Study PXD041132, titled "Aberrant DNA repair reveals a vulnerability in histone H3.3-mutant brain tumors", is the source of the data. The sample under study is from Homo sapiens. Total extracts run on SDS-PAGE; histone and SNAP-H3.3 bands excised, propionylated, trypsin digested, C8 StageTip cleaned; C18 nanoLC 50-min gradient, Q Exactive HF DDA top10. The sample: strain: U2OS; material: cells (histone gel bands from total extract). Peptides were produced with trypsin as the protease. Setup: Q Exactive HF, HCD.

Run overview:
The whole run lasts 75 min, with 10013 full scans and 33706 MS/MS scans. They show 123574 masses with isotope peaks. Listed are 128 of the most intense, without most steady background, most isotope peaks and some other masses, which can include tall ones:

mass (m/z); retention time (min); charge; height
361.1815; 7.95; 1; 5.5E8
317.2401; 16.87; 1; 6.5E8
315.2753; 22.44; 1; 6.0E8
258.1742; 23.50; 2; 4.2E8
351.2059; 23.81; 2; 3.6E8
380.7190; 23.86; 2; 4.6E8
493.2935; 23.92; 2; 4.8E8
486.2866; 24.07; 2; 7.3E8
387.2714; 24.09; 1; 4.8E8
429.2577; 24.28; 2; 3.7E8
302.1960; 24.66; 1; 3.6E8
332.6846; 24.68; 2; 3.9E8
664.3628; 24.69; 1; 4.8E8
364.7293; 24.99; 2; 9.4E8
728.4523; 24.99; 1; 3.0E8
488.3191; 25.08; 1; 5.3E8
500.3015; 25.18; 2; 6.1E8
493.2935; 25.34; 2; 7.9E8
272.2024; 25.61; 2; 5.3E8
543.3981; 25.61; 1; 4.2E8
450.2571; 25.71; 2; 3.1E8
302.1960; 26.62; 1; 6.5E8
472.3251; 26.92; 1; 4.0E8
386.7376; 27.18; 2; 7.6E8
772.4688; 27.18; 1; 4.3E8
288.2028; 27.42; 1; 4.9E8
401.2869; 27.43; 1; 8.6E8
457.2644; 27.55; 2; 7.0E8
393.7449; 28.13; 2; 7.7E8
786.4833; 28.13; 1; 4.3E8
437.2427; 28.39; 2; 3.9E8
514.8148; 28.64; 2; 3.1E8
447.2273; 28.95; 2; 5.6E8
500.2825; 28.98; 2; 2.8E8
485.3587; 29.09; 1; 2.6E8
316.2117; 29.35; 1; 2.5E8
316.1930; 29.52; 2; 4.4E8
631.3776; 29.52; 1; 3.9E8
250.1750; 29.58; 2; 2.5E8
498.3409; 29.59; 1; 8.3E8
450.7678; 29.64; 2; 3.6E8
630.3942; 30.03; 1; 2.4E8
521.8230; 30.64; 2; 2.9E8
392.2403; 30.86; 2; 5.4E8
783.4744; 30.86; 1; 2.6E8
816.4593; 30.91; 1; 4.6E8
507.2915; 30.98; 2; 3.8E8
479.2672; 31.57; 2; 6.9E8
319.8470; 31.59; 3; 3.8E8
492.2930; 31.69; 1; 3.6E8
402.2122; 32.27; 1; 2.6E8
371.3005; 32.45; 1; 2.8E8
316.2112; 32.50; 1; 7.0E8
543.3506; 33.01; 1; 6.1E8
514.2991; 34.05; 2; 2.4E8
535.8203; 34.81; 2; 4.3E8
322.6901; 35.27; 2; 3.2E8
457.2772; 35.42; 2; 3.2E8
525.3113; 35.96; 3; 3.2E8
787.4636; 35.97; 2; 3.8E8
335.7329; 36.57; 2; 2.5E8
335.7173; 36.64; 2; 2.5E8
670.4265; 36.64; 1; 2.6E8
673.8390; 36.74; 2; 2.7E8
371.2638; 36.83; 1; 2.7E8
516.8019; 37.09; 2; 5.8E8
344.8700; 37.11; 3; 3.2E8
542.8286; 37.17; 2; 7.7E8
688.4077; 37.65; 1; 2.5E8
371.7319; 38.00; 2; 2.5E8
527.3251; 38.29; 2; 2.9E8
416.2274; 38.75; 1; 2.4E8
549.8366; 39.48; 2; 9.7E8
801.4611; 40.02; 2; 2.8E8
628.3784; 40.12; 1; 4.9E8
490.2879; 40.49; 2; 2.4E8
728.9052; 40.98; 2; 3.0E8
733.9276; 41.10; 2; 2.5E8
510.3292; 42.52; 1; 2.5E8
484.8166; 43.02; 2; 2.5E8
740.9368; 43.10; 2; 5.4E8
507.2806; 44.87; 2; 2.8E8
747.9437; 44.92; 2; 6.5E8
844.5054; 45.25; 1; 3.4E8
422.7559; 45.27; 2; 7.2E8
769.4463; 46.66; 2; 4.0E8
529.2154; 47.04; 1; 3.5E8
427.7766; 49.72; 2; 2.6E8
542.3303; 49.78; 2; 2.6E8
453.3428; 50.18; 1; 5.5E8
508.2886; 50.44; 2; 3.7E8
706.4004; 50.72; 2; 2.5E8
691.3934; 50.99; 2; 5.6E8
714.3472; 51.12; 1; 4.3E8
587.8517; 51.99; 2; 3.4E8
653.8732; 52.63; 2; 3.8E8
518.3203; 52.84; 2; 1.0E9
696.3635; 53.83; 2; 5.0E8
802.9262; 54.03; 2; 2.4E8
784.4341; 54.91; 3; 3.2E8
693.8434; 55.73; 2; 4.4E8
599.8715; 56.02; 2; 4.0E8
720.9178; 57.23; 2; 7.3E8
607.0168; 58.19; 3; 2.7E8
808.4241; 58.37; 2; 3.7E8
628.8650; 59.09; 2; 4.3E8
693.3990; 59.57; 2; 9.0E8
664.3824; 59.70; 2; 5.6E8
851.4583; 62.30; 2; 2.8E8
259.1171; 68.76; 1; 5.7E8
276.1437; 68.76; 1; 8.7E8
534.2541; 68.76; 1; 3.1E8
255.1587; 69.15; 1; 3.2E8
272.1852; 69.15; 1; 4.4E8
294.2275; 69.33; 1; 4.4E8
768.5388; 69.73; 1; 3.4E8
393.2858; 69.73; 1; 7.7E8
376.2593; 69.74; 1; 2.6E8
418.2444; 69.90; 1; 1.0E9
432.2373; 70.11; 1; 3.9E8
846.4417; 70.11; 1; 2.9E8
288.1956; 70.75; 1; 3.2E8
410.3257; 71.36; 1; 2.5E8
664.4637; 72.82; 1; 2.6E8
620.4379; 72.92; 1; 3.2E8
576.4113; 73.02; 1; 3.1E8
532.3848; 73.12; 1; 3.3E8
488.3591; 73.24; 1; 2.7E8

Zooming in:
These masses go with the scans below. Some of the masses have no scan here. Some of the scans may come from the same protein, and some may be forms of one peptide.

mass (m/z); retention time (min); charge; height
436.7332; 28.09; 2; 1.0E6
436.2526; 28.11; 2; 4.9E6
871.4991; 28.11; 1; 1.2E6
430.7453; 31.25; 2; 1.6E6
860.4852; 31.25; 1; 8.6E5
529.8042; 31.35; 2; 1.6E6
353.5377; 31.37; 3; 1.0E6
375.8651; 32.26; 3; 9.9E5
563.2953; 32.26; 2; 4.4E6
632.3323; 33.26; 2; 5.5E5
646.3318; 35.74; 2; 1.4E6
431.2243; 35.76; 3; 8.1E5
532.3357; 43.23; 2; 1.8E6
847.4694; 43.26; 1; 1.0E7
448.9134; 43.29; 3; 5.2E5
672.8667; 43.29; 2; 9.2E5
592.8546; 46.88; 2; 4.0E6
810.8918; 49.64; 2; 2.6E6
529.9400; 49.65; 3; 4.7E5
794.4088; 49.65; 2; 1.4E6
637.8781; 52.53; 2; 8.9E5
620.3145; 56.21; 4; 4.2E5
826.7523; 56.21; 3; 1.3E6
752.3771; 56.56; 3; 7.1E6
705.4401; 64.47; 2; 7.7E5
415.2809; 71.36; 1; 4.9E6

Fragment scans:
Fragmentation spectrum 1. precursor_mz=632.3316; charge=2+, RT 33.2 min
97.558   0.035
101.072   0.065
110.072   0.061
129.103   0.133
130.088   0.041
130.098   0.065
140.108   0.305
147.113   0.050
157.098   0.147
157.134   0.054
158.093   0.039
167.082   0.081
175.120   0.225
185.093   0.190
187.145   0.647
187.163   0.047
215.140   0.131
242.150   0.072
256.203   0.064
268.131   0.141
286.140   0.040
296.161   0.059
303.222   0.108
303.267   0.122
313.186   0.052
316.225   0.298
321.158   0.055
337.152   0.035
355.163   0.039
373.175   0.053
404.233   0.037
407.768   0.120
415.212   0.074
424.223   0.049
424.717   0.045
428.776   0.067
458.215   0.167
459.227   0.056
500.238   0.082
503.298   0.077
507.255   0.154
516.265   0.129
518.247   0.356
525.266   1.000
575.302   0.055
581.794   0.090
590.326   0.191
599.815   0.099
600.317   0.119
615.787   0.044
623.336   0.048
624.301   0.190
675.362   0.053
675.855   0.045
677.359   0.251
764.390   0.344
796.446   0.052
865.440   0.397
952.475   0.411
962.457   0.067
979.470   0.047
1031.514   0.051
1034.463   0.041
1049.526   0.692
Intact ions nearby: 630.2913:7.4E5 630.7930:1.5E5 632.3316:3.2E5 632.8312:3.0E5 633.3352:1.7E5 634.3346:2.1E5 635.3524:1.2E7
Proposed peptide: TLPSTSSSGSK(prop)R
Confidence in the match: strong
From: Nuclear factor 1 C-type (NFIC, P08651)
Peak labels:
97.558   0.035 "?"
101.072   0.065 "?"
110.072   0.061 "?"
129.103   0.133 "?"
130.088   0.041 "?"
130.098   0.065 "?"
140.108   0.305 "?"
147.113   0.050 "?"
157.098   0.147 "int. PS-CO"
157.134   0.054 "?"
158.093   0.039 "y1-NH3+"
167.082   0.081 "int. PS-H2O"
175.120   0.225 "y1+"
185.093   0.190 "int. PS"
187.145   0.647 "a2+"
187.163   0.047 "?"
215.140   0.131 "b2+"
242.150   0.072 "?"
256.203   0.064 "?"
268.131   0.141 "int. PST-H2O"
286.140   0.040 "int. PST"
296.161   0.059 "?"
303.222   0.108 "?"
303.267   0.122 "?"
313.186   0.052 "?"
316.225   0.298 "?"
321.158   0.055 "?"
337.152   0.035 "?"
355.163   0.039 "?"
373.175   0.053 "int. PSTS"
404.233   0.037 "?"
407.768   0.120 "?"
415.212   0.074 "?"
424.223   0.049 "y8-H2O++"
424.717   0.045 "y8-NH3++"
428.776   0.067 "?"
458.215   0.167 "?"
459.227   0.056 "?"
500.238   0.082 "?"
503.298   0.077 "y4+"
507.255   0.154 "?"
516.265   0.129 "y10-H2O++"
518.247   0.356 "?"
525.266   1.000 "y10++"
575.302   0.055 "?"
581.794   0.090 "?"
590.326   0.191 "y5+"
599.815   0.099 "?"
600.317   0.119 "?"
615.787   0.044 "?"
623.336   0.048 "precursor-H2O++"
624.301   0.190 "?"
675.362   0.053 "?"
675.855   0.045 "?"
677.359   0.251 "y6+"
764.390   0.344 "y7+"
796.446   0.052 "?"
865.440   0.397 "y8+"
952.475   0.411 "y9+"
962.457   0.067 "?"
979.470   0.047 "?"
1031.514   0.051 "y10-H2O+"
1034.463   0.041 "?"
1049.526   0.692 "y10+"

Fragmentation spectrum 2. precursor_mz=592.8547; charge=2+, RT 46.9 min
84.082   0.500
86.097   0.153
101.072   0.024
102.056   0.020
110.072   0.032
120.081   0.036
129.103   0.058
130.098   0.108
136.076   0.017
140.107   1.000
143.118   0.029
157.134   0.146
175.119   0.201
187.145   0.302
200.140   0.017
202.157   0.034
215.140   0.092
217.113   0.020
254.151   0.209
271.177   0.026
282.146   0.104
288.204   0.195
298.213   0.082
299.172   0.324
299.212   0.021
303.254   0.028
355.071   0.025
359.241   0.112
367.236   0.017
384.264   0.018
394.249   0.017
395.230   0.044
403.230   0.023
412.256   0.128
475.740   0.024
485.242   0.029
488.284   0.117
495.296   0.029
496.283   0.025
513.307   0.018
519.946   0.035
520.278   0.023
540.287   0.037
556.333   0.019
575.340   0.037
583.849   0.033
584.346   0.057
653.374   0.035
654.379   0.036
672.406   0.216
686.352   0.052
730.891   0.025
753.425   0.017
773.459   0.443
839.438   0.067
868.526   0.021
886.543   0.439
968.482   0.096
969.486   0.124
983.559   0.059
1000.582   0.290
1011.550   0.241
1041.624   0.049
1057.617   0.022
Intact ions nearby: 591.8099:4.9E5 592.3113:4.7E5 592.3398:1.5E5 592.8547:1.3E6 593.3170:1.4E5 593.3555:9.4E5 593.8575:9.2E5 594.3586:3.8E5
Proposed peptide: K(prop)NLTK(prop)EAIR
Confidence in the match: strong
Other contenders: (prop)-KNLTK(prop)EAIR, very weak
The fragments leave the site open.
From: Transcription elongation factor A protein 1 (TCEA1, P23193)
Peak labels, assuming the first:
84.082   0.500 "?"
86.097   0.153 "imm(L/I)"
101.072   0.024 "?"
102.056   0.020 "imm(E)"
110.072   0.032 "?"
120.081   0.036 "?"
129.103   0.058 "?"
130.098   0.108 "?"
136.076   0.017 "?"
140.107   1.000 "?"
143.118   0.029 "?"
157.134   0.146 "a1+"
175.119   0.201 "y1+"
187.145   0.302 "int. LT-CO"
200.140   0.017 "?"
202.157   0.034 "?"
215.140   0.092 "int. LT"
217.113   0.020 "?"
254.151   0.209 "?"
271.177   0.026 "a2+"
282.146   0.104 "b2-NH3+"
288.204   0.195 "y2+"
298.213   0.082 "?"
299.172   0.324 "b2+"
299.212   0.021 "?"
303.254   0.028 "?"
355.071   0.025 "?"
359.241   0.112 "y3+"
367.236   0.017 "?"
384.264   0.018 "a3+"
394.249   0.017 "b3-H2O+"
395.230   0.044 "b3-NH3+"
403.230   0.023 "?"
412.256   0.128 "b3+"
475.740   0.024 "?"
485.242   0.029 "?"
488.284   0.117 "y4+"
495.296   0.029 "b4-H2O+"
496.283   0.025 "b4-NH3+"
513.307   0.018 "b4+"
519.946   0.035 "?"
520.278   0.023 "?"
540.287   0.037 "?"
556.333   0.019 "?"
575.340   0.037 "?"
583.849   0.033 "precursor-H2O++"
584.346   0.057 "precursor-NH3++"
653.374   0.035 "?"
654.379   0.036 "?"
672.406   0.216 "y5+"
686.352   0.052 "?"
730.891   0.025 "?"
753.425   0.017 "?"
773.459   0.443 "y6+"
839.438   0.067 "?"
868.526   0.021 "y7-H2O+"
886.543   0.439 "y7+"
968.482   0.096 "?"
969.486   0.124 "?"
983.559   0.059 "y8-NH3+"
1000.582   0.290 "y8+"
1011.550   0.241 "?"
1041.624   0.049 "?"
1057.617   0.022 "?"

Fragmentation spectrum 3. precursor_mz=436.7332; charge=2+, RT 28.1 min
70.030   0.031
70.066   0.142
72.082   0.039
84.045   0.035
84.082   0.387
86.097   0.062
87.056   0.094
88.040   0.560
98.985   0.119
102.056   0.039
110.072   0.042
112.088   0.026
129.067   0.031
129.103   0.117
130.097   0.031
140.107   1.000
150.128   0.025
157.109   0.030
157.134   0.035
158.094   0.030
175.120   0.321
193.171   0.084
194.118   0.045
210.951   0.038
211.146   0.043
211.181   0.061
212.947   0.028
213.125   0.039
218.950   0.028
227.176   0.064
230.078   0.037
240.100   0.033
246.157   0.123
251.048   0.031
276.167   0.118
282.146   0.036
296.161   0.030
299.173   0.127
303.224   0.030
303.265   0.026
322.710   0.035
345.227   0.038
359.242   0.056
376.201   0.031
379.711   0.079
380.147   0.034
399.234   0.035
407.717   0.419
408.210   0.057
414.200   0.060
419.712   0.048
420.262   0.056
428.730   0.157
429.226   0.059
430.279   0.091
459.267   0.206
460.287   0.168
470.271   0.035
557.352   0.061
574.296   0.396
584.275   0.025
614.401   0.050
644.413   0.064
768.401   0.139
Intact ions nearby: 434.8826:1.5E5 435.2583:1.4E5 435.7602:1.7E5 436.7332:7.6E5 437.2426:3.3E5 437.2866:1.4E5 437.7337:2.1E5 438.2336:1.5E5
Proposed peptide: NK(prop)DNVAR
Confidence in the match: strong
From: Leukocyte receptor cluster member 1 (LENG1, Q96BZ8)
Peak labels:
70.030   0.031 "?"
70.066   0.142 "?"
72.082   0.039 "imm(V)"
84.045   0.035 "?"
84.082   0.387 "?"
86.097   0.062 "?"
87.056   0.094 "a1+"
88.040   0.560 "imm(D)"
98.985   0.119 "?"
102.056   0.039 "?"
110.072   0.042 "?"
112.088   0.026 "imm(R-NH3)"
129.067   0.031 "?"
129.103   0.117 "?"
130.097   0.031 "?"
140.107   1.000 "?"
150.128   0.025 "?"
157.109   0.030 "y1-H2O+"
157.134   0.035 "?"
158.094   0.030 "y1-NH3+"
175.120   0.321 "y1+"
193.171   0.084 "?"
194.118   0.045 "?"
210.951   0.038 "?"
211.146   0.043 "?"
211.181   0.061 "?"
212.947   0.028 "?"
213.125   0.039 "?"
218.950   0.028 "?"
227.176   0.064 "?"
230.078   0.037 "?"
240.100   0.033 "?"
246.157   0.123 "y2+"
251.048   0.031 "?"
276.167   0.118 "?"
282.146   0.036 "b2-NH3+"
296.161   0.030 "?"
299.173   0.127 "b2+"
303.224   0.030 "?"
303.265   0.026 "?"
322.710   0.035 "?"
345.227   0.038 "y3+"
359.242   0.056 "?"
376.201   0.031 "?"
379.711   0.079 "y6++"
380.147   0.034 "?"
399.234   0.035 "?"
407.717   0.419 "?"
408.210   0.057 "?"
414.200   0.060 "b3+"
419.712   0.048 "?"
420.262   0.056 "?"
428.730   0.157 "?"
429.226   0.059 "?"
430.279   0.091 "?"
459.267   0.206 "y4+"
460.287   0.168 "?"
470.271   0.035 "?"
557.352   0.061 "?"
574.296   0.396 "y5+"
584.275   0.025 "?"
614.401   0.050 "?"
644.413   0.064 "?"
768.401   0.139 "?"

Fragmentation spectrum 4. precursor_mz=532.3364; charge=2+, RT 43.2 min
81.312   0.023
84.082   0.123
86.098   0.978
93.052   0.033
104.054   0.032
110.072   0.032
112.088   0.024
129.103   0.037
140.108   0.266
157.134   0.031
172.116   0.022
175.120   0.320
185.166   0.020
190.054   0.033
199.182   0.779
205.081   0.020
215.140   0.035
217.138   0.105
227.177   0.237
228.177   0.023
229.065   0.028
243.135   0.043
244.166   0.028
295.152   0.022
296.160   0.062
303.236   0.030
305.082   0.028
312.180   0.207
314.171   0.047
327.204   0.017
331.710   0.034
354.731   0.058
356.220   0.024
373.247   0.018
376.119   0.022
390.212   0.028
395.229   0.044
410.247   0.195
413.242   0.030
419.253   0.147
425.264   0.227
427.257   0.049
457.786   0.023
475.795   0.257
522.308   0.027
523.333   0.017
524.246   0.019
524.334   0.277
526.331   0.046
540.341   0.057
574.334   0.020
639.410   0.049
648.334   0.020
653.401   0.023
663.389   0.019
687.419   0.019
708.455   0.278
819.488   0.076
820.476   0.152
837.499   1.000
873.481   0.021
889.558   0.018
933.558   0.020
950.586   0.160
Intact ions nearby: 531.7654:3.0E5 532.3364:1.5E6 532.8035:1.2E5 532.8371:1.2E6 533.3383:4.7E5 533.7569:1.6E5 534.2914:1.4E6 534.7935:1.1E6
Proposed peptide: LIELIGHIR
Confidence in the match: strong
From: Major facilitator superfamily domain-containing protein 6 (MFSD6, Q6ZSS7)
Peak labels:
81.312   0.023 "?"
84.082   0.123 "?"
86.098   0.978 "imm(L/I)"
93.052   0.033 "?"
104.054   0.032 "?"
110.072   0.032 "imm(H)"
112.088   0.024 "imm(R-NH3)"
129.103   0.037 "?"
140.108   0.266 "?"
157.134   0.031 "?"
172.116   0.022 "?"
175.120   0.320 "y1+"
185.166   0.020 "?"
190.054   0.033 "?"
199.182   0.779 "a2+"
205.081   0.020 "?"
215.140   0.035 "int. IE-CO"
217.138   0.105 "?"
227.177   0.237 "b2+"
228.177   0.023 "?"
229.065   0.028 "?"
243.135   0.043 "int. IE"
244.166   0.028 "?"
295.152   0.022 "?"
296.160   0.062 "?"
303.236   0.030 "?"
305.082   0.028 "?"
312.180   0.207 "?"
314.171   0.047 "?"
327.204   0.017 "?"
331.710   0.034 "?"
354.731   0.058 "y6++"
356.220   0.024 "b3+"
373.247   0.018 "?"
376.119   0.022 "?"
390.212   0.028 "?"
395.229   0.044 "?"
410.247   0.195 "y7-H2O++"
413.242   0.030 "int. ELIG"
419.253   0.147 "y7++"
425.264   0.227 "y3+"
427.257   0.049 "?"
457.786   0.023 "?"
475.795   0.257 "y8++"
522.308   0.027 "?"
523.333   0.017 "precursor-H2O++"
524.246   0.019 "?"
524.334   0.277 "?"
526.331   0.046 "?"
540.341   0.057 "?"
574.334   0.020 "?"
639.410   0.049 "b6+"
648.334   0.020 "?"
653.401   0.023 "?"
663.389   0.019 "?"
687.419   0.019 "?"
708.455   0.278 "y6+"
819.488   0.076 "y7-H2O+"
820.476   0.152 "y7-NH3+"
837.499   1.000 "y7+"
873.481   0.021 "?"
889.558   0.018 "b8+"
933.558   0.020 "y8-NH3+"
950.586   0.160 "y8+"

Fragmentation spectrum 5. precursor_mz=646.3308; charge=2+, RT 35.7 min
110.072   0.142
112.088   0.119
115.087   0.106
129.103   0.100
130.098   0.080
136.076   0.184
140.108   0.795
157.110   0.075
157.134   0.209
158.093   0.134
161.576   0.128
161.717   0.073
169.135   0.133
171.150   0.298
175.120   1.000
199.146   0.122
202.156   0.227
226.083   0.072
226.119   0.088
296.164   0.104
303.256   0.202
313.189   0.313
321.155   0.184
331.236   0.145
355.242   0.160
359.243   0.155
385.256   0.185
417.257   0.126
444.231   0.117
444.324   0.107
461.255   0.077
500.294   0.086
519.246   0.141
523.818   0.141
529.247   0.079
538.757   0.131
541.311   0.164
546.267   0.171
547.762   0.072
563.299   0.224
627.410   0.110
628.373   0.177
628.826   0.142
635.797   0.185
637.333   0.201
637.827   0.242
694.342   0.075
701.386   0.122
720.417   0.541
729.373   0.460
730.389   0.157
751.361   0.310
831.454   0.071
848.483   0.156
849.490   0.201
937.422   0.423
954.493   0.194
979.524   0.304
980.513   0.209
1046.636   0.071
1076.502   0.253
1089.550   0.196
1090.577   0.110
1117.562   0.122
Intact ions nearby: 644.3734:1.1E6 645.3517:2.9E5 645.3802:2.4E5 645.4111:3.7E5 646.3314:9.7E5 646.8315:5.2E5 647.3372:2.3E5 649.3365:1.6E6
Proposed peptide: VVRGEGMPQYR
Confidence in the match: very strong
From: DnaJ homolog subfamily A member 2 (DNAJA2, O60884)
Peak labels:
110.072   0.142 "?"
112.088   0.119 "imm(R-NH3)"
115.087   0.106 "?"
129.103   0.100 "?"
130.098   0.080 "?"
136.076   0.184 "imm(Y)"
140.108   0.795 "?"
157.110   0.075 "y1-H2O+"
157.134   0.209 "?"
158.093   0.134 "y1-NH3+"
161.576   0.128 "?"
161.717   0.073 "?"
169.135   0.133 "?"
171.150   0.298 "a2+"
175.120   1.000 "y1+"
199.146   0.122 "b2+"
202.156   0.227 "?"
226.083   0.072 "?"
226.119   0.088 "int. PQ"
296.164   0.104 "?"
303.256   0.202 "?"
313.189   0.313 "?"
321.155   0.184 "y2-NH3+"
331.236   0.145 "?"
355.242   0.160 "b3+"
359.243   0.155 "?"
385.256   0.185 "?"
417.257   0.126 "?"
444.231   0.117 "?"
444.324   0.107 "?"
461.255   0.077 "?"
500.294   0.086 "?"
519.246   0.141 "?"
523.818   0.141 "?"
529.247   0.079 "?"
538.757   0.131 "y9-NH3++"
541.311   0.164 "b5+"
546.267   0.171 "y4-NH3+"
547.762   0.072 "?"
563.299   0.224 "y4+"
627.410   0.110 "?"
628.373   0.177 "?"
628.826   0.142 "?"
635.797   0.185 "?"
637.333   0.201 "precursor-H2O++"
637.827   0.242 "precursor-NH3++"
694.342   0.075 "y5+"
701.386   0.122 "a7+"
720.417   0.541 "?"
729.373   0.460 "b7+"
730.389   0.157 "?"
751.361   0.310 "y6+"
831.454   0.071 "?"
848.483   0.156 "?"
849.490   0.201 "?"
937.422   0.423 "y8+"
954.493   0.194 "b9+"
979.524   0.304 "?"
980.513   0.209 "?"
1046.636   0.071 "?"
1076.502   0.253 "y9-NH3+"
1089.550   0.196 "?"
1090.577   0.110 "?"
1117.562   0.122 "b10+"

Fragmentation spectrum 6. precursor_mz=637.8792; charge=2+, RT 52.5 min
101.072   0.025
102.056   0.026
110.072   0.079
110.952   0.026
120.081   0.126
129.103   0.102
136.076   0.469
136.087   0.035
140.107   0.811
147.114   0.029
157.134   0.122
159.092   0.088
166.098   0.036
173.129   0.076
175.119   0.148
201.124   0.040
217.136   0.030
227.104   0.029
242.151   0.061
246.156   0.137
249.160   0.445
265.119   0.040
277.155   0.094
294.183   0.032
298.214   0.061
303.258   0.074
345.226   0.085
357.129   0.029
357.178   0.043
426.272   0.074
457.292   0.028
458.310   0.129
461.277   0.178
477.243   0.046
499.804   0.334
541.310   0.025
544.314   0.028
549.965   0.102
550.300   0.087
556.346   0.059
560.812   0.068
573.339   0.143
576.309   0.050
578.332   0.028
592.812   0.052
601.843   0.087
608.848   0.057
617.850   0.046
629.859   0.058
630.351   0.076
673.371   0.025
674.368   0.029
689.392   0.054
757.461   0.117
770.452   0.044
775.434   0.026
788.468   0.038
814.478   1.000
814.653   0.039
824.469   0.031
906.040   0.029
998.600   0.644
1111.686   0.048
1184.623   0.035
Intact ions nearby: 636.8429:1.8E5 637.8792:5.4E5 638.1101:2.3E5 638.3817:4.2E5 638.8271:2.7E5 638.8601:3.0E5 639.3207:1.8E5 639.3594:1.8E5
Proposed peptide: YLK(prop)GK(prop)DLVAR
Confidence in the match: strong
From: Agrin (AGRN, O00468)
Peak labels:
101.072   0.025 "?"
102.056   0.026 "?"
110.072   0.079 "?"
110.952   0.026 "?"
120.081   0.126 "?"
129.103   0.102 "?"
136.076   0.469 "imm(Y)"
136.087   0.035 "?"
140.107   0.811 "?"
147.114   0.029 "?"
157.134   0.122 "?"
159.092   0.088 "?"
166.098   0.036 "?"
173.129   0.076 "?"
175.119   0.148 "y1+"
201.124   0.040 "?"
217.136   0.030 "?"
227.104   0.029 "?"
242.151   0.061 "int. K(prop)G"
246.156   0.137 "y2+"
249.160   0.445 "a2+"
265.119   0.040 "?"
277.155   0.094 "b2+"
294.183   0.032 "?"
298.214   0.061 "int. LK(prop)"
303.258   0.074 "?"
345.226   0.085 "y3+"
357.129   0.029 "?"
357.178   0.043 "int. GK(prop)D"
426.272   0.074 "int. K(prop)GK(prop)"
457.292   0.028 "?"
458.310   0.129 "y4+"
461.277   0.178 "b3+"
477.243   0.046 "?"
499.804   0.334 "y8++"
541.310   0.025 "?"
544.314   0.028 "?"
549.965   0.102 "?"
550.300   0.087 "?"
556.346   0.059 "y9++"
560.812   0.068 "?"
573.339   0.143 "y5+"
576.309   0.050 "?"
578.332   0.028 "?"
592.812   0.052 "?"
601.843   0.087 "?"
608.848   0.057 "?"
617.850   0.046 "?"
629.859   0.058 "?"
630.351   0.076 "?"
673.371   0.025 "?"
674.368   0.029 "?"
689.392   0.054 "?"
757.461   0.117 "y6+"
770.452   0.044 "?"
775.434   0.026 "?"
788.468   0.038 "?"
814.478   1.000 "y7+"
814.653   0.039 "?"
824.469   0.031 "?"
906.040   0.029 "?"
998.600   0.644 "y8+"
1111.686   0.048 "y9+"
1184.623   0.035 "?"

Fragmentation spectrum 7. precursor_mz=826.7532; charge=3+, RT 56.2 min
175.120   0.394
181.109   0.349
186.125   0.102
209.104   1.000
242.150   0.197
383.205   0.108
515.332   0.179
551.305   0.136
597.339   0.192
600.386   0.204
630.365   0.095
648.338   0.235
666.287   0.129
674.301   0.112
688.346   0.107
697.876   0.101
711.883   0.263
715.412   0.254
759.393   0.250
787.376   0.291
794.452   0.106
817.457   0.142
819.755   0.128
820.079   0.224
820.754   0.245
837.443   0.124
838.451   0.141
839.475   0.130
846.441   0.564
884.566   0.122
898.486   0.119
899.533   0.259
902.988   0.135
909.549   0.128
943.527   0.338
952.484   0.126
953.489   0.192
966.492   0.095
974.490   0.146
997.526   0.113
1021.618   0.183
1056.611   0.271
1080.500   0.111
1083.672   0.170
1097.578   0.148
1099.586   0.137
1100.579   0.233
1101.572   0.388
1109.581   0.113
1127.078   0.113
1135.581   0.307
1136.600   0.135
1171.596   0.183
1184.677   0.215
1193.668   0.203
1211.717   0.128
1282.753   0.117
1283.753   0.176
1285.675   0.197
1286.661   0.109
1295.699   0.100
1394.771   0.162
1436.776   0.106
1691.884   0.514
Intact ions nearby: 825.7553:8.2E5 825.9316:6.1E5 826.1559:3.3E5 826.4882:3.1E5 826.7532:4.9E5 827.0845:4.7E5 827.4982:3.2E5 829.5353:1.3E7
Proposed peptide: HASSGSFLPSANEHLK(prop)EDLNLR
Confidence in the match: strong
From: Glutaredoxin-3 (GLRX3, O76003)
Peak labels:
175.120   0.394 "y1+"
181.109   0.349 "a2+"
186.125   0.102 "?"
209.104   1.000 "b2+"
242.150   0.197 "?"
383.205   0.108 "?"
515.332   0.179 "y4+"
551.305   0.136 "?"
597.339   0.192 "y9++"
600.386   0.204 "?"
630.365   0.095 "y5+"
648.338   0.235 "?"
666.287   0.129 "?"
674.301   0.112 "b7+"
688.346   0.107 "?"
697.876   0.101 "?"
711.883   0.263 "?"
715.412   0.254 "?"
759.393   0.250 "y6+"
787.376   0.291 "b8+"
794.452   0.106 "?"
817.457   0.142 "?"
819.755   0.128 "?"
820.079   0.224 "?"
820.754   0.245 "precursor-H2O+++"
837.443   0.124 "y14-H2O++"
838.451   0.141 "?"
839.475   0.130 "?"
846.441   0.564 "y14++"
884.566   0.122 "?"
898.486   0.119 "?"
899.533   0.259 "?"
902.988   0.135 "y15++"
909.549   0.128 "?"
943.527   0.338 "y7+"
952.484   0.126 "?"
953.489   0.192 "?"
966.492   0.095 "?"
974.490   0.146 "?"
997.526   0.113 "?"
1021.618   0.183 "?"
1056.611   0.271 "y8+"
1080.500   0.111 "?"
1083.672   0.170 "?"
1097.578   0.148 "?"
1099.586   0.137 "?"
1100.579   0.233 "?"
1101.572   0.388 "?"
1109.581   0.113 "?"
1127.078   0.113 "y20-NH3++"
1135.581   0.307 "y20++"
1136.600   0.135 "?"
1171.596   0.183 "?"
1184.677   0.215 "?"
1193.668   0.203 "y9+"
1211.717   0.128 "?"
1282.753   0.117 "?"
1283.753   0.176 "?"
1285.675   0.197 "?"
1286.661   0.109 "?"
1295.699   0.100 "?"
1394.771   0.162 "?"
1436.776   0.106 "y11+"
1691.884   0.514 "y14+"

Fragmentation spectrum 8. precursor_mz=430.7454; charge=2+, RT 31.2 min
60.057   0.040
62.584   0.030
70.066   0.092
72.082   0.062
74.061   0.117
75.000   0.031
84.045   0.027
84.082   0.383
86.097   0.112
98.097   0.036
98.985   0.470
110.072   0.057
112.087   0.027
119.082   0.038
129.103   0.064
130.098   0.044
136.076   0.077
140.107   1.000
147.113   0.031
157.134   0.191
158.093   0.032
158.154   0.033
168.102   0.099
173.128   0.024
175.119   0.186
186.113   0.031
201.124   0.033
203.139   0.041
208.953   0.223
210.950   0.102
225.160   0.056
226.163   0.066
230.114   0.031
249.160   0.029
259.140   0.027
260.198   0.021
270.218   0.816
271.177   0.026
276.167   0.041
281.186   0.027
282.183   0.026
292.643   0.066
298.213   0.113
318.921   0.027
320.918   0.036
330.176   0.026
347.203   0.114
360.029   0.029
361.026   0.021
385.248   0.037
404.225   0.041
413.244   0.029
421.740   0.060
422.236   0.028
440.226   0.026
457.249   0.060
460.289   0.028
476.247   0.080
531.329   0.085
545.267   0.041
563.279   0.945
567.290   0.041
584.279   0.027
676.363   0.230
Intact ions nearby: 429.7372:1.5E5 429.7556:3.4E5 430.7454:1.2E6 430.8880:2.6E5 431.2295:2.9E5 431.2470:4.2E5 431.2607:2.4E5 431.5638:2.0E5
Proposed peptide: K(prop)LSEATR
Confidence in the match: strong
Other contenders: (prop)-KLSEATR, very weak
The fragments leave the site open.
From: COP9 signalosome complex subunit 1 (GPS1, Q13098)
Peak labels, assuming the first:
60.057   0.040 "?"
62.584   0.030 "?"
70.066   0.092 "?"
72.082   0.062 "?"
74.061   0.117 "imm(T)"
75.000   0.031 "?"
84.045   0.027 "imm(E-H2O)"
84.082   0.383 "?"
86.097   0.112 "imm(L/I)"
98.097   0.036 "?"
98.985   0.470 "?"
110.072   0.057 "?"
112.087   0.027 "imm(R-NH3)"
119.082   0.038 "?"
129.103   0.064 "?"
130.098   0.044 "?"
136.076   0.077 "?"
140.107   1.000 "?"
147.113   0.031 "?"
157.134   0.191 "a1+"
158.093   0.032 "y1-NH3+"
158.154   0.033 "?"
168.102   0.099 "?"
173.128   0.024 "int. LS-CO"
175.119   0.186 "y1+"
186.113   0.031 "?"
201.124   0.033 "int. LS"
203.139   0.041 "?"
208.953   0.223 "?"
210.950   0.102 "?"
225.160   0.056 "?"
226.163   0.066 "?"
230.114   0.031 "y4-NH3++"
249.160   0.029 "?"
259.140   0.027 "y2-NH3+"
260.198   0.021 "?"
270.218   0.816 "a2+"
271.177   0.026 "?"
276.167   0.041 "y2+"
281.186   0.027 "b2-NH3+"
282.183   0.026 "?"
292.643   0.066 "?"
298.213   0.113 "b2+"
318.921   0.027 "?"
320.918   0.036 "?"
330.176   0.026 "y3-NH3+"
347.203   0.114 "y3+"
360.029   0.029 "?"
361.026   0.021 "?"
385.248   0.037 "b3+"
404.225   0.041 "?"
413.244   0.029 "?"
421.740   0.060 "precursor-H2O++"
422.236   0.028 "precursor-NH3++"
440.226   0.026 "?"
457.249   0.060 "?"
460.289   0.028 "?"
476.247   0.080 "y4+"
531.329   0.085 "?"
545.267   0.041 "y5-H2O+"
563.279   0.945 "y5+"
567.290   0.041 "?"
584.279   0.027 "?"
676.363   0.230 "y6+"

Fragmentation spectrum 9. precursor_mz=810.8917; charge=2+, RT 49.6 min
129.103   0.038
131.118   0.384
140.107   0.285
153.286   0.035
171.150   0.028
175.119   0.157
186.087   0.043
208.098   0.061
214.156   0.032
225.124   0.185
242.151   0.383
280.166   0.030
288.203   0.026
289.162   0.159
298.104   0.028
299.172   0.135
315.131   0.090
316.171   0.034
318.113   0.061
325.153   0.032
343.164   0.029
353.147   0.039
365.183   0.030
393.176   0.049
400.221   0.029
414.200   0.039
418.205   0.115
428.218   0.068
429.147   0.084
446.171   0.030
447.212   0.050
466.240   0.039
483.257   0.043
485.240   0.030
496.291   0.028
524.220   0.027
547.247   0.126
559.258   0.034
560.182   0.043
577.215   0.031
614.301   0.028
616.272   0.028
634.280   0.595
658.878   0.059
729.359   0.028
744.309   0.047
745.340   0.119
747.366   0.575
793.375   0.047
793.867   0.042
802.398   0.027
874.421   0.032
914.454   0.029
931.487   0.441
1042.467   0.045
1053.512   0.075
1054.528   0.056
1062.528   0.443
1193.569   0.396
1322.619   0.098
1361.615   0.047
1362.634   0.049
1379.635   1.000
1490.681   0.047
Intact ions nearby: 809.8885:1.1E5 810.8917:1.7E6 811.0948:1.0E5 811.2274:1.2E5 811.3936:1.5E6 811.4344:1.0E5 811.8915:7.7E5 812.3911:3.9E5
Proposed peptide: LQGEMMK(prop)LSEENR
Confidence in the match: strong
From: Vesicle-associated membrane protein-associated protein A (VAPA, Q9P0L0)
Peak labels:
129.103   0.038 "?"
131.118   0.384 "?"
140.107   0.285 "?"
153.286   0.035 "?"
171.150   0.028 "?"
175.119   0.157 "y1+"
186.087   0.043 "int. QG"
208.098   0.061 "?"
214.156   0.032 "a2+"
225.124   0.185 "b2-NH3+"
242.151   0.383 "b2+"
280.166   0.030 "?"
288.203   0.026 "?"
289.162   0.159 "y2+"
298.104   0.028 "?"
299.172   0.135 "b3+"
315.131   0.090 "int. QGE"
316.171   0.034 "int. MK(prop)"
318.113   0.061 "int. GEM"
325.153   0.032 "?"
343.164   0.029 "?"
353.147   0.039 "?"
365.183   0.030 "y6-H2O++"
393.176   0.049 "?"
400.221   0.029 "a4+"
414.200   0.039 "?"
418.205   0.115 "y3+"
428.218   0.068 "b4+"
429.147   0.084 "?"
446.171   0.030 "int. QGEM"
447.212   0.050 "int. MMK(prop)"
466.240   0.039 "?"
483.257   0.043 "?"
485.240   0.030 "?"
496.291   0.028 "?"
524.220   0.027 "?"
547.247   0.126 "y4+"
559.258   0.034 "b5+"
560.182   0.043 "?"
577.215   0.031 "?"
614.301   0.028 "?"
616.272   0.028 "y5-H2O+"
634.280   0.595 "y5+"
658.878   0.059 "?"
729.359   0.028 "y6-H2O+"
744.309   0.047 "?"
745.340   0.119 "y12-H2O++"
747.366   0.575 "y6+"
793.375   0.047 "?"
793.867   0.042 "?"
802.398   0.027 "?"
874.421   0.032 "b7+"
914.454   0.029 "y7-NH3+"
931.487   0.441 "y7+"
1042.467   0.045 "?"
1053.512   0.075 "?"
1054.528   0.056 "?"
1062.528   0.443 "y8+"
1193.569   0.396 "y9+"
1322.619   0.098 "y10+"
1361.615   0.047 "y11-H2O+"
1362.634   0.049 "?"
1379.635   1.000 "y11+"
1490.681   0.047 "?"

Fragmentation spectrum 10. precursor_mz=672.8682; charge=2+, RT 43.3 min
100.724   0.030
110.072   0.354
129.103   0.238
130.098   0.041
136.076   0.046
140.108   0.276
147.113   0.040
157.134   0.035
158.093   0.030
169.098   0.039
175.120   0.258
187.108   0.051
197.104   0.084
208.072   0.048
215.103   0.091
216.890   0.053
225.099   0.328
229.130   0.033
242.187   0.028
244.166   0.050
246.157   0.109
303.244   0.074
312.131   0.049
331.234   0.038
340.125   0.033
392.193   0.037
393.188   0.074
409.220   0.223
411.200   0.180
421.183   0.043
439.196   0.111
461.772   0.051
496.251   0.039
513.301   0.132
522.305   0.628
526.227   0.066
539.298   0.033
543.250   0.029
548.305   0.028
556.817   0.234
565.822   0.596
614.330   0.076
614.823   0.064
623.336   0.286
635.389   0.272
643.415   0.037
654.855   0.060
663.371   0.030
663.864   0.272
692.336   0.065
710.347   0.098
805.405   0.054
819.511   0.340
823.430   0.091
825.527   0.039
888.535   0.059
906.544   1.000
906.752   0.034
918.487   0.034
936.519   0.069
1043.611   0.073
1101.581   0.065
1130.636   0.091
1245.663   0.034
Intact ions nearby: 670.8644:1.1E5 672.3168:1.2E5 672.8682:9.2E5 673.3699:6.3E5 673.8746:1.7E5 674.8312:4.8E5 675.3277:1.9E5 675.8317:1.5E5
Proposed peptide: VDSHSK(prop)ILYAR
Confidence in the match: strong
From: COP9 signalosome complex subunit 1 (GPS1, Q13098)
Peak labels:
100.724   0.030 "?"
110.072   0.354 "imm(H)"
129.103   0.238 "?"
130.098   0.041 "?"
136.076   0.046 "imm(Y)"
140.108   0.276 "?"
147.113   0.040 "?"
157.134   0.035 "?"
158.093   0.030 "y1-NH3+"
169.098   0.039 "?"
175.120   0.258 "y1+"
187.108   0.051 "a2+"
197.104   0.084 "int. SH-CO"
208.072   0.048 "?"
215.103   0.091 "b2+"
216.890   0.053 "?"
225.099   0.328 "int. SH"
229.130   0.033 "y2-NH3+"
242.187   0.028 "?"
244.166   0.050 "?"
246.157   0.109 "y2+"
303.244   0.074 "?"
312.131   0.049 "int. SHS"
331.234   0.038 "?"
340.125   0.033 "int. DSH"
392.193   0.037 "y3-NH3+"
393.188   0.074 "?"
409.220   0.223 "y3+"
411.200   0.180 "a4+"
421.183   0.043 "b4-H2O+"
439.196   0.111 "b4+"
461.772   0.051 "?"
496.251   0.039 "int. SHSK(prop)"
513.301   0.132 "y8-H2O++"
522.305   0.628 "y4+"
526.227   0.066 "b5+"
539.298   0.033 "?"
543.250   0.029 "?"
548.305   0.028 "?"
556.817   0.234 "y9-H2O++"
565.822   0.596 "y9++"
614.330   0.076 "y10-H2O++"
614.823   0.064 "y10-NH3++"
623.336   0.286 "y10++"
635.389   0.272 "y5+"
643.415   0.037 "?"
654.855   0.060 "?"
663.371   0.030 "?"
663.864   0.272 "precursor-H2O++"
692.336   0.065 "b6-H2O+"
710.347   0.098 "b6+"
805.405   0.054 "?"
819.511   0.340 "y6+"
823.430   0.091 "b7+"
825.527   0.039 "?"
888.535   0.059 "y7-H2O+"
906.544   1.000 "y7+"
906.752   0.034 "?"
918.487   0.034 "?"
936.519   0.069 "b8+"
1043.611   0.073 "y8+"
1101.581   0.065 "?"
1130.636   0.091 "y9+"
1245.663   0.034 "y10+"

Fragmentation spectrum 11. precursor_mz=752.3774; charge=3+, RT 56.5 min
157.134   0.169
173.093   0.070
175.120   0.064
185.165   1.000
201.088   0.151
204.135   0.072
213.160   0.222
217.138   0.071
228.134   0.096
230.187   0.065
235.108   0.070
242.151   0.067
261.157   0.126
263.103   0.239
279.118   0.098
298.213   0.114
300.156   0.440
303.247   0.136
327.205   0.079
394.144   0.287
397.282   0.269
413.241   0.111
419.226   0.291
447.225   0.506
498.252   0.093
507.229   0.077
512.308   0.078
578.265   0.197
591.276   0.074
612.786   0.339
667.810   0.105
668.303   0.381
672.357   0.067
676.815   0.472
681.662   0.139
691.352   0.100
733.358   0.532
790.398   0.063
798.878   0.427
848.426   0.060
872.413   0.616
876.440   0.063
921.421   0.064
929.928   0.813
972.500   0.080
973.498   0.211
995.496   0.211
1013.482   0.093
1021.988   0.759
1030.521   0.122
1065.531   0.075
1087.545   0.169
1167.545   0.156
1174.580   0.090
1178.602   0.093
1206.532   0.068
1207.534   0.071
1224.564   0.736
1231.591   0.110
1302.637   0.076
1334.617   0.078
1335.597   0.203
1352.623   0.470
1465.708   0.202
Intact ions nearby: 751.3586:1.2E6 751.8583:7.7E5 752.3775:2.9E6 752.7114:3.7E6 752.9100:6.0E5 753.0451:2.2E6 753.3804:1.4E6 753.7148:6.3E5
Proposed peptide: VIK(prop)DFMIQGGDFTRGDGTGGK
Confidence in the match: strong
From: Peptidyl-prolyl cis-trans isomerase B (PPIB, P23284)
Peak labels:
157.134   0.169 "?"
173.093   0.070 "y4-NH3++"
175.120   0.064 "?"
185.165   1.000 "a2+"
201.088   0.151 "?"
204.135   0.072 "y2+"
213.160   0.222 "b2+"
217.138   0.071 "?"
228.134   0.096 "?"
230.187   0.065 "?"
235.108   0.070 "int. DF-CO"
242.151   0.067 "int. IQ"
261.157   0.126 "y3+"
263.103   0.239 "int. DF"
279.118   0.098 "int. FM"
298.213   0.114 "int. IK(prop)"
300.156   0.440 "int. K(prop)D"
303.247   0.136 "?"
327.205   0.079 "?"
394.144   0.287 "int. DFM"
397.282   0.269 "b3+"
413.241   0.111 "int. IK(prop)D"
419.226   0.291 "y5+"
447.225   0.506 "int. K(prop)DF"
498.252   0.093 "y10++"
507.229   0.077 "int. DFMI"
512.308   0.078 "b4+"
578.265   0.197 "int. K(prop)DFM"
591.276   0.074 "y7+"
612.786   0.339 "y13++"
667.810   0.105 "y14-H2O++"
668.303   0.381 "y14-NH3++"
672.357   0.067 "?"
676.815   0.472 "y14++"
681.662   0.139 "y19+++"
691.352   0.100 "?"
733.358   0.532 "y15++"
790.398   0.063 "?"
798.878   0.427 "y16++"
848.426   0.060 "y9+"
872.413   0.616 "y17++"
876.440   0.063 "?"
921.421   0.064 "y18-NH3++"
929.928   0.813 "y18++"
972.500   0.080 "?"
973.498   0.211 "?"
995.496   0.211 "y10+"
1013.482   0.093 "y19-NH3++"
1021.988   0.759 "y19++"
1030.521   0.122 "?"
1065.531   0.075 "?"
1087.545   0.169 "?"
1167.545   0.156 "y12+"
1174.580   0.090 "?"
1178.602   0.093 "?"
1206.532   0.068 "?"
1207.534   0.071 "y13-NH3+"
1224.564   0.736 "y13+"
1231.591   0.110 "?"
1302.637   0.076 "?"
1334.617   0.078 "y14-H2O+"
1335.597   0.203 "y14-NH3+"
1352.623   0.470 "y14+"
1465.708   0.202 "y15+"

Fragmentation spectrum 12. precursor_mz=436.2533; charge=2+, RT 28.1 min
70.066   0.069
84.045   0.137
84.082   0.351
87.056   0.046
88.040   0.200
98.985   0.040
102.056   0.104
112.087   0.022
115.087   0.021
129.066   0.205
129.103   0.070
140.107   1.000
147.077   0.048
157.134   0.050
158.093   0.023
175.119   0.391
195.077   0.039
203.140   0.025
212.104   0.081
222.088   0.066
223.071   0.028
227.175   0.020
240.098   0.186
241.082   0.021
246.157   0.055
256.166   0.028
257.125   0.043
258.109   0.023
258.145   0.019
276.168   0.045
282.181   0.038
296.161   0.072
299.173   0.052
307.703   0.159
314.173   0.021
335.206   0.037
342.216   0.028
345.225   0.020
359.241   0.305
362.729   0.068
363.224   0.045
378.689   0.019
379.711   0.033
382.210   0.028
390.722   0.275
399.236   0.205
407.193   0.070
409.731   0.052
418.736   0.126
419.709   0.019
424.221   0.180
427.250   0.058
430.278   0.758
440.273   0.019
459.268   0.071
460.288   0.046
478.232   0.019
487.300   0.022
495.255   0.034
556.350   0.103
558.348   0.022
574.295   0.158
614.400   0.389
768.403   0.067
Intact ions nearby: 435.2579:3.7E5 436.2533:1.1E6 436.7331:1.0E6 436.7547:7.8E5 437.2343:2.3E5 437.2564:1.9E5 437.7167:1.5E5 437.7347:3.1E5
Proposed peptide: AQELAK(prop)R
Confidence in the match: strong
From: Serine dehydratase-like (SDSL, Q96GA7) (or a close relative)
Peak labels:
70.066   0.069 "?"
84.045   0.137 "imm(E-H2O)"
84.082   0.351 "?"
87.056   0.046 "?"
88.040   0.200 "?"
98.985   0.040 "?"
102.056   0.104 "imm(E)"
112.087   0.022 "imm(R-NH3)"
115.087   0.021 "?"
129.066   0.205 "?"
129.103   0.070 "?"
140.107   1.000 "?"
147.077   0.048 "?"
157.134   0.050 "?"
158.093   0.023 "y1-NH3+"
175.119   0.391 "y1+"
195.077   0.039 "?"
203.140   0.025 "?"
212.104   0.081 "?"
222.088   0.066 "?"
223.071   0.028 "?"
227.175   0.020 "?"
240.098   0.186 "?"
241.082   0.021 "?"
246.157   0.055 "?"
256.166   0.028 "?"
257.125   0.043 "?"
258.109   0.023 "?"
258.145   0.019 "?"
276.168   0.045 "?"
282.181   0.038 "?"
296.161   0.072 "int. ELA-H2O"
299.173   0.052 "?"
307.703   0.159 "?"
314.173   0.021 "int. ELA"
335.206   0.037 "?"
342.216   0.028 "y2-NH3+"
345.225   0.020 "?"
359.241   0.305 "y2+"
362.729   0.068 "?"
363.224   0.045 "?"
378.689   0.019 "?"
379.711   0.033 "?"
382.210   0.028 "?"
390.722   0.275 "?"
399.236   0.205 "?"
407.193   0.070 "?"
409.731   0.052 "?"
418.736   0.126 "?"
419.709   0.019 "?"
424.221   0.180 "b4-H2O+"
427.250   0.058 "precursor-H2O++"
430.278   0.758 "y3+"
440.273   0.019 "?"
459.268   0.071 "?"
460.288   0.046 "?"
478.232   0.019 "?"
487.300   0.022 "?"
495.255   0.034 "b5-H2O+"
556.350   0.103 "?"
558.348   0.022 "?"
574.295   0.158 "?"
614.400   0.389 "?"
768.403   0.067 "?"

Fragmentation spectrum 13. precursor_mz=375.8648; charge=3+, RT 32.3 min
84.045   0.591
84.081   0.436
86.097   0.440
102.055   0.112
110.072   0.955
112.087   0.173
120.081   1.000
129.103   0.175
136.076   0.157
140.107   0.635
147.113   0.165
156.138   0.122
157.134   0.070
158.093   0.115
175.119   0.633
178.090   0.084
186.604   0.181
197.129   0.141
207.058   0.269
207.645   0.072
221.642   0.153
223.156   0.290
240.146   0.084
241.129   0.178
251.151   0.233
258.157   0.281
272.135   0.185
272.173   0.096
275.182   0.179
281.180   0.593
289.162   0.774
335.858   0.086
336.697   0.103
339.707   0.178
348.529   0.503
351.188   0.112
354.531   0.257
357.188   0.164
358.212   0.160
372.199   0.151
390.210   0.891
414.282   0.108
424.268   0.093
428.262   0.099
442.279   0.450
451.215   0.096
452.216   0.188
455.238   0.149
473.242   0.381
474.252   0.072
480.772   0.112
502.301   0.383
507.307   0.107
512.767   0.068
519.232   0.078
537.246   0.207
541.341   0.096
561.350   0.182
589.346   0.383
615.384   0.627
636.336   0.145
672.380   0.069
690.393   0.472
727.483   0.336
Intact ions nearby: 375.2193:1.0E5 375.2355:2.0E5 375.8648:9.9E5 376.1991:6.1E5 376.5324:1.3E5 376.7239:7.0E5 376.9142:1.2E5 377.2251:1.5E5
Proposed peptide: TRK(prop)FM(ox)TNR
Confidence in the match: strong
From: Small ribosomal subunit protein eS24 (RPS24, P62847)
Peak labels:
84.045   0.591 "?"
84.081   0.436 "?"
86.097   0.440 "?"
102.055   0.112 "?"
110.072   0.955 "?"
112.087   0.173 "imm(R-NH3)"
120.081   1.000 "imm(F)"
129.103   0.175 "?"
136.076   0.157 "?"
140.107   0.635 "?"
147.113   0.165 "?"
156.138   0.122 "?"
157.134   0.070 "?"
158.093   0.115 "y1-NH3+"
175.119   0.633 "y1+"
178.090   0.084 "?"
186.604   0.181 "y3-H2O++"
197.129   0.141 "?"
207.058   0.269 "?"
207.645   0.072 "?"
221.642   0.153 "b3++"
223.156   0.290 "?"
240.146   0.084 "b2-H2O+"
241.129   0.178 "b2-NH3+"
251.151   0.233 "?"
258.157   0.281 "b2+"
272.135   0.185 "y2-NH3+"
272.173   0.096 "?"
275.182   0.179 "?"
281.180   0.593 "?"
289.162   0.774 "y2+"
335.858   0.086 "?"
336.697   0.103 "?"
339.707   0.178 "?"
348.529   0.503 "?"
351.188   0.112 "?"
354.531   0.257 "precursor-CH4SO+++"
357.188   0.164 "?"
358.212   0.160 "?"
372.199   0.151 "y3-H2O+"
390.210   0.891 "y3+"
414.282   0.108 "a3+"
424.268   0.093 "b3-H2O+"
428.262   0.099 "?"
442.279   0.450 "b3+"
451.215   0.096 "?"
452.216   0.188 "?"
455.238   0.149 "?"
473.242   0.381 "?"
474.252   0.072 "?"
480.772   0.112 "y7-CH4SO++"
502.301   0.383 "?"
507.307   0.107 "?"
512.767   0.068 "y7++"
519.232   0.078 "y4-H2O+"
537.246   0.207 "y4+"
541.341   0.096 "?"
561.350   0.182 "a4+"
589.346   0.383 "b4+"
615.384   0.627 "?"
636.336   0.145 "?"
672.380   0.069 "b5-CH4SO+"
690.393   0.472 "?"
727.483   0.336 "?"

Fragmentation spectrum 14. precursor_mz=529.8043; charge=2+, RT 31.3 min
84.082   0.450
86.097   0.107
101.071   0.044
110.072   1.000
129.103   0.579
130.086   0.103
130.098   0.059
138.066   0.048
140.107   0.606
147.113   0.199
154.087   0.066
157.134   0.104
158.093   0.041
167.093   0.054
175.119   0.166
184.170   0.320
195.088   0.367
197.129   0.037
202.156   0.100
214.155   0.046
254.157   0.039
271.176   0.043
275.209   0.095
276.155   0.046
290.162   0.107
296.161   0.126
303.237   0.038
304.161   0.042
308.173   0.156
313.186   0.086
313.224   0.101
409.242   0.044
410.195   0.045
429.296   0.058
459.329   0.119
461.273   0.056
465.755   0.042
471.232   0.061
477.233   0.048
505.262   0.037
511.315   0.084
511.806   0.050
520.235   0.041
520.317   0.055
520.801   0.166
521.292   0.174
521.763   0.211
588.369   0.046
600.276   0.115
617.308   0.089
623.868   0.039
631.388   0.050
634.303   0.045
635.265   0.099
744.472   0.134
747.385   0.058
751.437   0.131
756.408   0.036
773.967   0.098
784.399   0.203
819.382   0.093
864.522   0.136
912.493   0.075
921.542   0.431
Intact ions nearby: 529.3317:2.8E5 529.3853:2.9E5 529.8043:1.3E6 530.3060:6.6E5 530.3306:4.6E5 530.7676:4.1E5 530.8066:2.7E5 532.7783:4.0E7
Proposed peptide: HGLYEK(prop)KK
Confidence in the match: strong
From: Small ribosomal subunit protein eS24 (RPS24, P62847)
Peak labels:
84.082   0.450 "imm(K-NH3)"
86.097   0.107 "imm(L/I)"
101.071   0.044 "?"
110.072   1.000 "imm(H)"
129.103   0.579 "y1-H2O+"
130.086   0.103 "y1-NH3+"
130.098   0.059 "?"
138.066   0.048 "?"
140.107   0.606 "?"
147.113   0.199 "y1+"
154.087   0.066 "?"
157.134   0.104 "?"
158.093   0.041 "?"
167.093   0.054 "a2+"
175.119   0.166 "?"
184.170   0.320 "?"
195.088   0.367 "b2+"
197.129   0.037 "?"
202.156   0.100 "?"
214.155   0.046 "?"
254.157   0.039 "?"
271.176   0.043 "?"
275.209   0.095 "y2+"
276.155   0.046 "?"
290.162   0.107 "b3-H2O+"
296.161   0.126 "?"
303.237   0.038 "?"
304.161   0.042 "?"
308.173   0.156 "b3+"
313.186   0.086 "?"
313.224   0.101 "int. K(prop)K"
409.242   0.044 "?"
410.195   0.045 "?"
429.296   0.058 "?"
459.329   0.119 "y3+"
461.273   0.056 "y7++"
465.755   0.042 "?"
471.232   0.061 "b4+"
477.233   0.048 "int. YEK(prop)"
505.262   0.037 "?"
511.315   0.084 "?"
511.806   0.050 "?"
520.235   0.041 "?"
520.317   0.055 "?"
520.801   0.166 "precursor-H2O++"
521.292   0.174 "precursor-NH3++"
521.763   0.211 "?"
588.369   0.046 "y4+"
600.276   0.115 "b5+"
617.308   0.089 "?"
623.868   0.039 "?"
631.388   0.050 "?"
634.303   0.045 "?"
635.265   0.099 "?"
744.472   0.134 "?"
747.385   0.058 "?"
751.437   0.131 "y5+"
756.408   0.036 "a6+"
773.967   0.098 "?"
784.399   0.203 "b6+"
819.382   0.093 "?"
864.522   0.136 "y6+"
912.493   0.075 "b7+"
921.542   0.431 "y7+"

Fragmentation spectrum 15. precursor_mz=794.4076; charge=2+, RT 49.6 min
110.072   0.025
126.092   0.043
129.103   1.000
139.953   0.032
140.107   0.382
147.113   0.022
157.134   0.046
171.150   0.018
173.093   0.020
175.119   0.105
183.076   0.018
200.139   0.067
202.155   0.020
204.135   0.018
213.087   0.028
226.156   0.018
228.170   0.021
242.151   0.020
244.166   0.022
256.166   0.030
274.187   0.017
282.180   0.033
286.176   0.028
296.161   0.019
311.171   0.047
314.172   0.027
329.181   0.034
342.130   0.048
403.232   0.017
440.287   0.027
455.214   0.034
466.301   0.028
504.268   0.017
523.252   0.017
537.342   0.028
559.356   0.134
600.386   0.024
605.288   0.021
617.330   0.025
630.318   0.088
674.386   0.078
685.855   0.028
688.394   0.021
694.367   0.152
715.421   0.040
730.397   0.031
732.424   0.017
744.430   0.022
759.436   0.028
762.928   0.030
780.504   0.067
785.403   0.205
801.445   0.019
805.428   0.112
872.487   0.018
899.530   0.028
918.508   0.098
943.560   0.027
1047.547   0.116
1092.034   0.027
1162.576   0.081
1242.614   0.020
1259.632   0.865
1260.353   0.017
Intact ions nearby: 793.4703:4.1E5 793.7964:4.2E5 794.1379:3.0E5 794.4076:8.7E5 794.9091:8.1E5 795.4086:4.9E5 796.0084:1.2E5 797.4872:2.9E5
Proposed peptide: EAKPDELMDSK(prop)LR
Confidence in the match: strong
From: Vesicle-associated membrane protein-associated protein A (VAPA, Q9P0L0)
Peak labels:
110.072   0.025 "?"
126.092   0.043 "?"
129.103   1.000 "?"
139.953   0.032 "?"
140.107   0.382 "?"
147.113   0.022 "?"
157.134   0.046 "?"
171.150   0.018 "?"
173.093   0.020 "a2+"
175.119   0.105 "y1+"
183.076   0.018 "b2-H2O+"
200.139   0.067 "int. AK"
202.155   0.020 "?"
204.135   0.018 "?"
213.087   0.028 "int. PD"
226.156   0.018 "int. KP"
228.170   0.021 "?"
242.151   0.020 "?"
244.166   0.022 "?"
256.166   0.030 "?"
274.187   0.017 "?"
282.180   0.033 "?"
286.176   0.028 "?"
296.161   0.019 "?"
311.171   0.047 "b3-H2O+"
314.172   0.027 "?"
329.181   0.034 "b3+"
342.130   0.048 "int. PDE"
403.232   0.017 "?"
440.287   0.027 "?"
455.214   0.034 "int. PDEL"
466.301   0.028 "?"
504.268   0.017 "?"
523.252   0.017 "b5-H2O+"
537.342   0.028 "?"
559.356   0.134 "y4+"
600.386   0.024 "?"
605.288   0.021 "?"
617.330   0.025 "?"
630.318   0.088 "y10++"
674.386   0.078 "y5+"
685.855   0.028 "y11-NH3++"
688.394   0.021 "?"
694.367   0.152 "y11++"
715.421   0.040 "?"
730.397   0.031 "?"
732.424   0.017 "?"
744.430   0.022 "?"
759.436   0.028 "?"
762.928   0.030 "?"
780.504   0.067 "?"
785.403   0.205 "precursor-H2O++"
801.445   0.019 "?"
805.428   0.112 "y6+"
872.487   0.018 "?"
899.530   0.028 "?"
918.508   0.098 "y7+"
943.560   0.027 "?"
1047.547   0.116 "y8+"
1092.034   0.027 "?"
1162.576   0.081 "y9+"
1242.614   0.020 "y10-NH3+"
1259.632   0.865 "y10+"
1260.353   0.017 "?"

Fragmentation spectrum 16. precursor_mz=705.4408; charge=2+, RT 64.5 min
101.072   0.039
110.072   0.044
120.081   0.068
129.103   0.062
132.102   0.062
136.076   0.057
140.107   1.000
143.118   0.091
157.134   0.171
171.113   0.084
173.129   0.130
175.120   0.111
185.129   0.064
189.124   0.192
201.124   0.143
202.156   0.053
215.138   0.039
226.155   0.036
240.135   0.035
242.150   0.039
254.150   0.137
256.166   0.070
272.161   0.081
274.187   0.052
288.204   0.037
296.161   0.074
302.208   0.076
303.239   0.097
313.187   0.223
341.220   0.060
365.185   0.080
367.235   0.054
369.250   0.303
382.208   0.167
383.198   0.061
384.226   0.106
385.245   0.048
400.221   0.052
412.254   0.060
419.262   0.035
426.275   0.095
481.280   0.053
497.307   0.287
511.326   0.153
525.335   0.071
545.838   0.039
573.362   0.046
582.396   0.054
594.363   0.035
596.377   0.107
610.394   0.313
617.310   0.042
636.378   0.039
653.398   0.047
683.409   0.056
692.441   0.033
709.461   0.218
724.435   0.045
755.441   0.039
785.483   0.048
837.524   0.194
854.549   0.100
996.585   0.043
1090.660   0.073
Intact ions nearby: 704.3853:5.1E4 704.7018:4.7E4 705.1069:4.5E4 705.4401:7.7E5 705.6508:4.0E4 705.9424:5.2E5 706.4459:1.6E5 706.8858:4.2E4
Proposed peptide: IAK(prop)QIVQK(prop)SLGL
Confidence in the match: strong
From: Ubiquitin-conjugating enzyme E2 G2 (UBE2G2, P60604)
Peak labels:
101.072   0.039 "imm(Q)"
110.072   0.044 "?"
120.081   0.068 "?"
129.103   0.062 "?"
132.102   0.062 "y1+"
136.076   0.057 "?"
140.107   1.000 "?"
143.118   0.091 "?"
157.134   0.171 "a2+"
171.113   0.084 "y2-H2O+"
173.129   0.130 "?"
175.120   0.111 "?"
185.129   0.064 "b2+"
189.124   0.192 "y2+"
201.124   0.143 "?"
202.156   0.053 "?"
215.138   0.039 "?"
226.155   0.036 "?"
240.135   0.035 "?"
242.150   0.039 "?"
254.150   0.137 "?"
256.166   0.070 "?"
272.161   0.081 "?"
274.187   0.052 "?"
288.204   0.037 "?"
296.161   0.074 "?"
302.208   0.076 "y3+"
303.239   0.097 "?"
313.187   0.223 "?"
341.220   0.060 "int. QIV"
365.185   0.080 "?"
367.235   0.054 "int. K(prop)SL-H2O"
369.250   0.303 "b3+"
382.208   0.167 "int. QK(prop)S-H2O"
383.198   0.061 "?"
384.226   0.106 "int. AK(prop)Q"
385.245   0.048 "int. K(prop)SL"
400.221   0.052 "int. QK(prop)S"
412.254   0.060 "int. VQK(prop)"
419.262   0.035 "b7++"
426.275   0.095 "int. K(prop)QI"
481.280   0.053 "?"
497.307   0.287 "b4+"
511.326   0.153 "b8++"
525.335   0.071 "?"
545.838   0.039 "b9-H2O++"
573.362   0.046 "y5+"
582.396   0.054 "a5+"
594.363   0.035 "?"
596.377   0.107 "?"
610.394   0.313 "b5+"
617.310   0.042 "?"
636.378   0.039 "?"
653.398   0.047 "?"
683.409   0.056 "y6-H2O+"
692.441   0.033 "b6-NH3+"
709.461   0.218 "b6+"
724.435   0.045 "?"
755.441   0.039 "?"
785.483   0.048 "?"
837.524   0.194 "b7+"
854.549   0.100 "?"
996.585   0.043 "?"
1090.660   0.073 "b9-H2O+"

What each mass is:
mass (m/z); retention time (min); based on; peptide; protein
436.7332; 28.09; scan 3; NK(prop)DNVAR; LENG1
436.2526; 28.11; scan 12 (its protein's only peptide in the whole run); AQELAK(prop)R; SDSL (or a close relative) (rests on one peptide)
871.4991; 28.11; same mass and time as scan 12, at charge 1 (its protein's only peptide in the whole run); AQELAK(prop)R; SDSL (or a close relative) (rests on one peptide)
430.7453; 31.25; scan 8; K(prop)LSEATR (site uncertain); GPS1
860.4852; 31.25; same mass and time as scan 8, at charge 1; K(prop)LSEATR (site uncertain); GPS1
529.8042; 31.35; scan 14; HGLYEK(prop)KK; RPS24
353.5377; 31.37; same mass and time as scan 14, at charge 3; HGLYEK(prop)KK; RPS24
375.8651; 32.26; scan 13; TRK(prop)FM(ox)TNR; RPS24
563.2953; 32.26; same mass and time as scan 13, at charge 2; TRK(prop)FM(ox)TNR; RPS24
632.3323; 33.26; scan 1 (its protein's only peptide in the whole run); TLPSTSSSGSK(prop)R; NFIC (rests on one peptide)
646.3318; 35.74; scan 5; VVRGEGMPQYR; DNAJA2
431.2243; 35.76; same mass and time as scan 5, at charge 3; VVRGEGMPQYR; DNAJA2
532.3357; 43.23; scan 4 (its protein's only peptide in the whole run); LIELIGHIR; MFSD6 (rests on one peptide)
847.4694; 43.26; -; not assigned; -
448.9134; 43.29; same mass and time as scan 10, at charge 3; VDSHSK(prop)ILYAR; GPS1
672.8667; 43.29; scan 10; VDSHSK(prop)ILYAR; GPS1
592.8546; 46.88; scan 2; K(prop)NLTK(prop)EAIR (site uncertain); TCEA1
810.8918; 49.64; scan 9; LQGEMMK(prop)LSEENR; VAPA
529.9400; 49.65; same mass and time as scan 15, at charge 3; EAKPDELMDSK(prop)LR; VAPA
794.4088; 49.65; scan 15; EAKPDELMDSK(prop)LR; VAPA
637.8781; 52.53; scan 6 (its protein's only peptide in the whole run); YLK(prop)GK(prop)DLVAR; AGRN (rests on one peptide)
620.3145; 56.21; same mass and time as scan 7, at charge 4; HASSGSFLPSANEHLK(prop)EDLNLR; GLRX3
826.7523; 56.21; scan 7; HASSGSFLPSANEHLK(prop)EDLNLR; GLRX3
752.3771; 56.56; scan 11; VIK(prop)DFMIQGGDFTRGDGTGGK; PPIB
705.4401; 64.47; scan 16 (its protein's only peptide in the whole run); IAK(prop)QIVQK(prop)SLGL; UBE2G2 (rests on one peptide)
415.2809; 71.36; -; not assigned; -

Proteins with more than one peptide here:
- Scans 8 and 10: 2 peptides of COP9 signalosome complex subunit 1 (GPS1, Q13098). These scans cover residues 97-103 and 417-427 of its 491 residues.
- Scans 9 and 15: 2 peptides of Vesicle-associated membrane protein-associated protein A (VAPA, Q9P0L0). These scans cover residues 115-127 and 182-194 of its 249 residues.
- Scans 13 and 14: 2 peptides of Small ribosomal subunit protein eS24 (RPS24, P62847). These scans cover residues 9-16 and 94-101 of its 133 residues.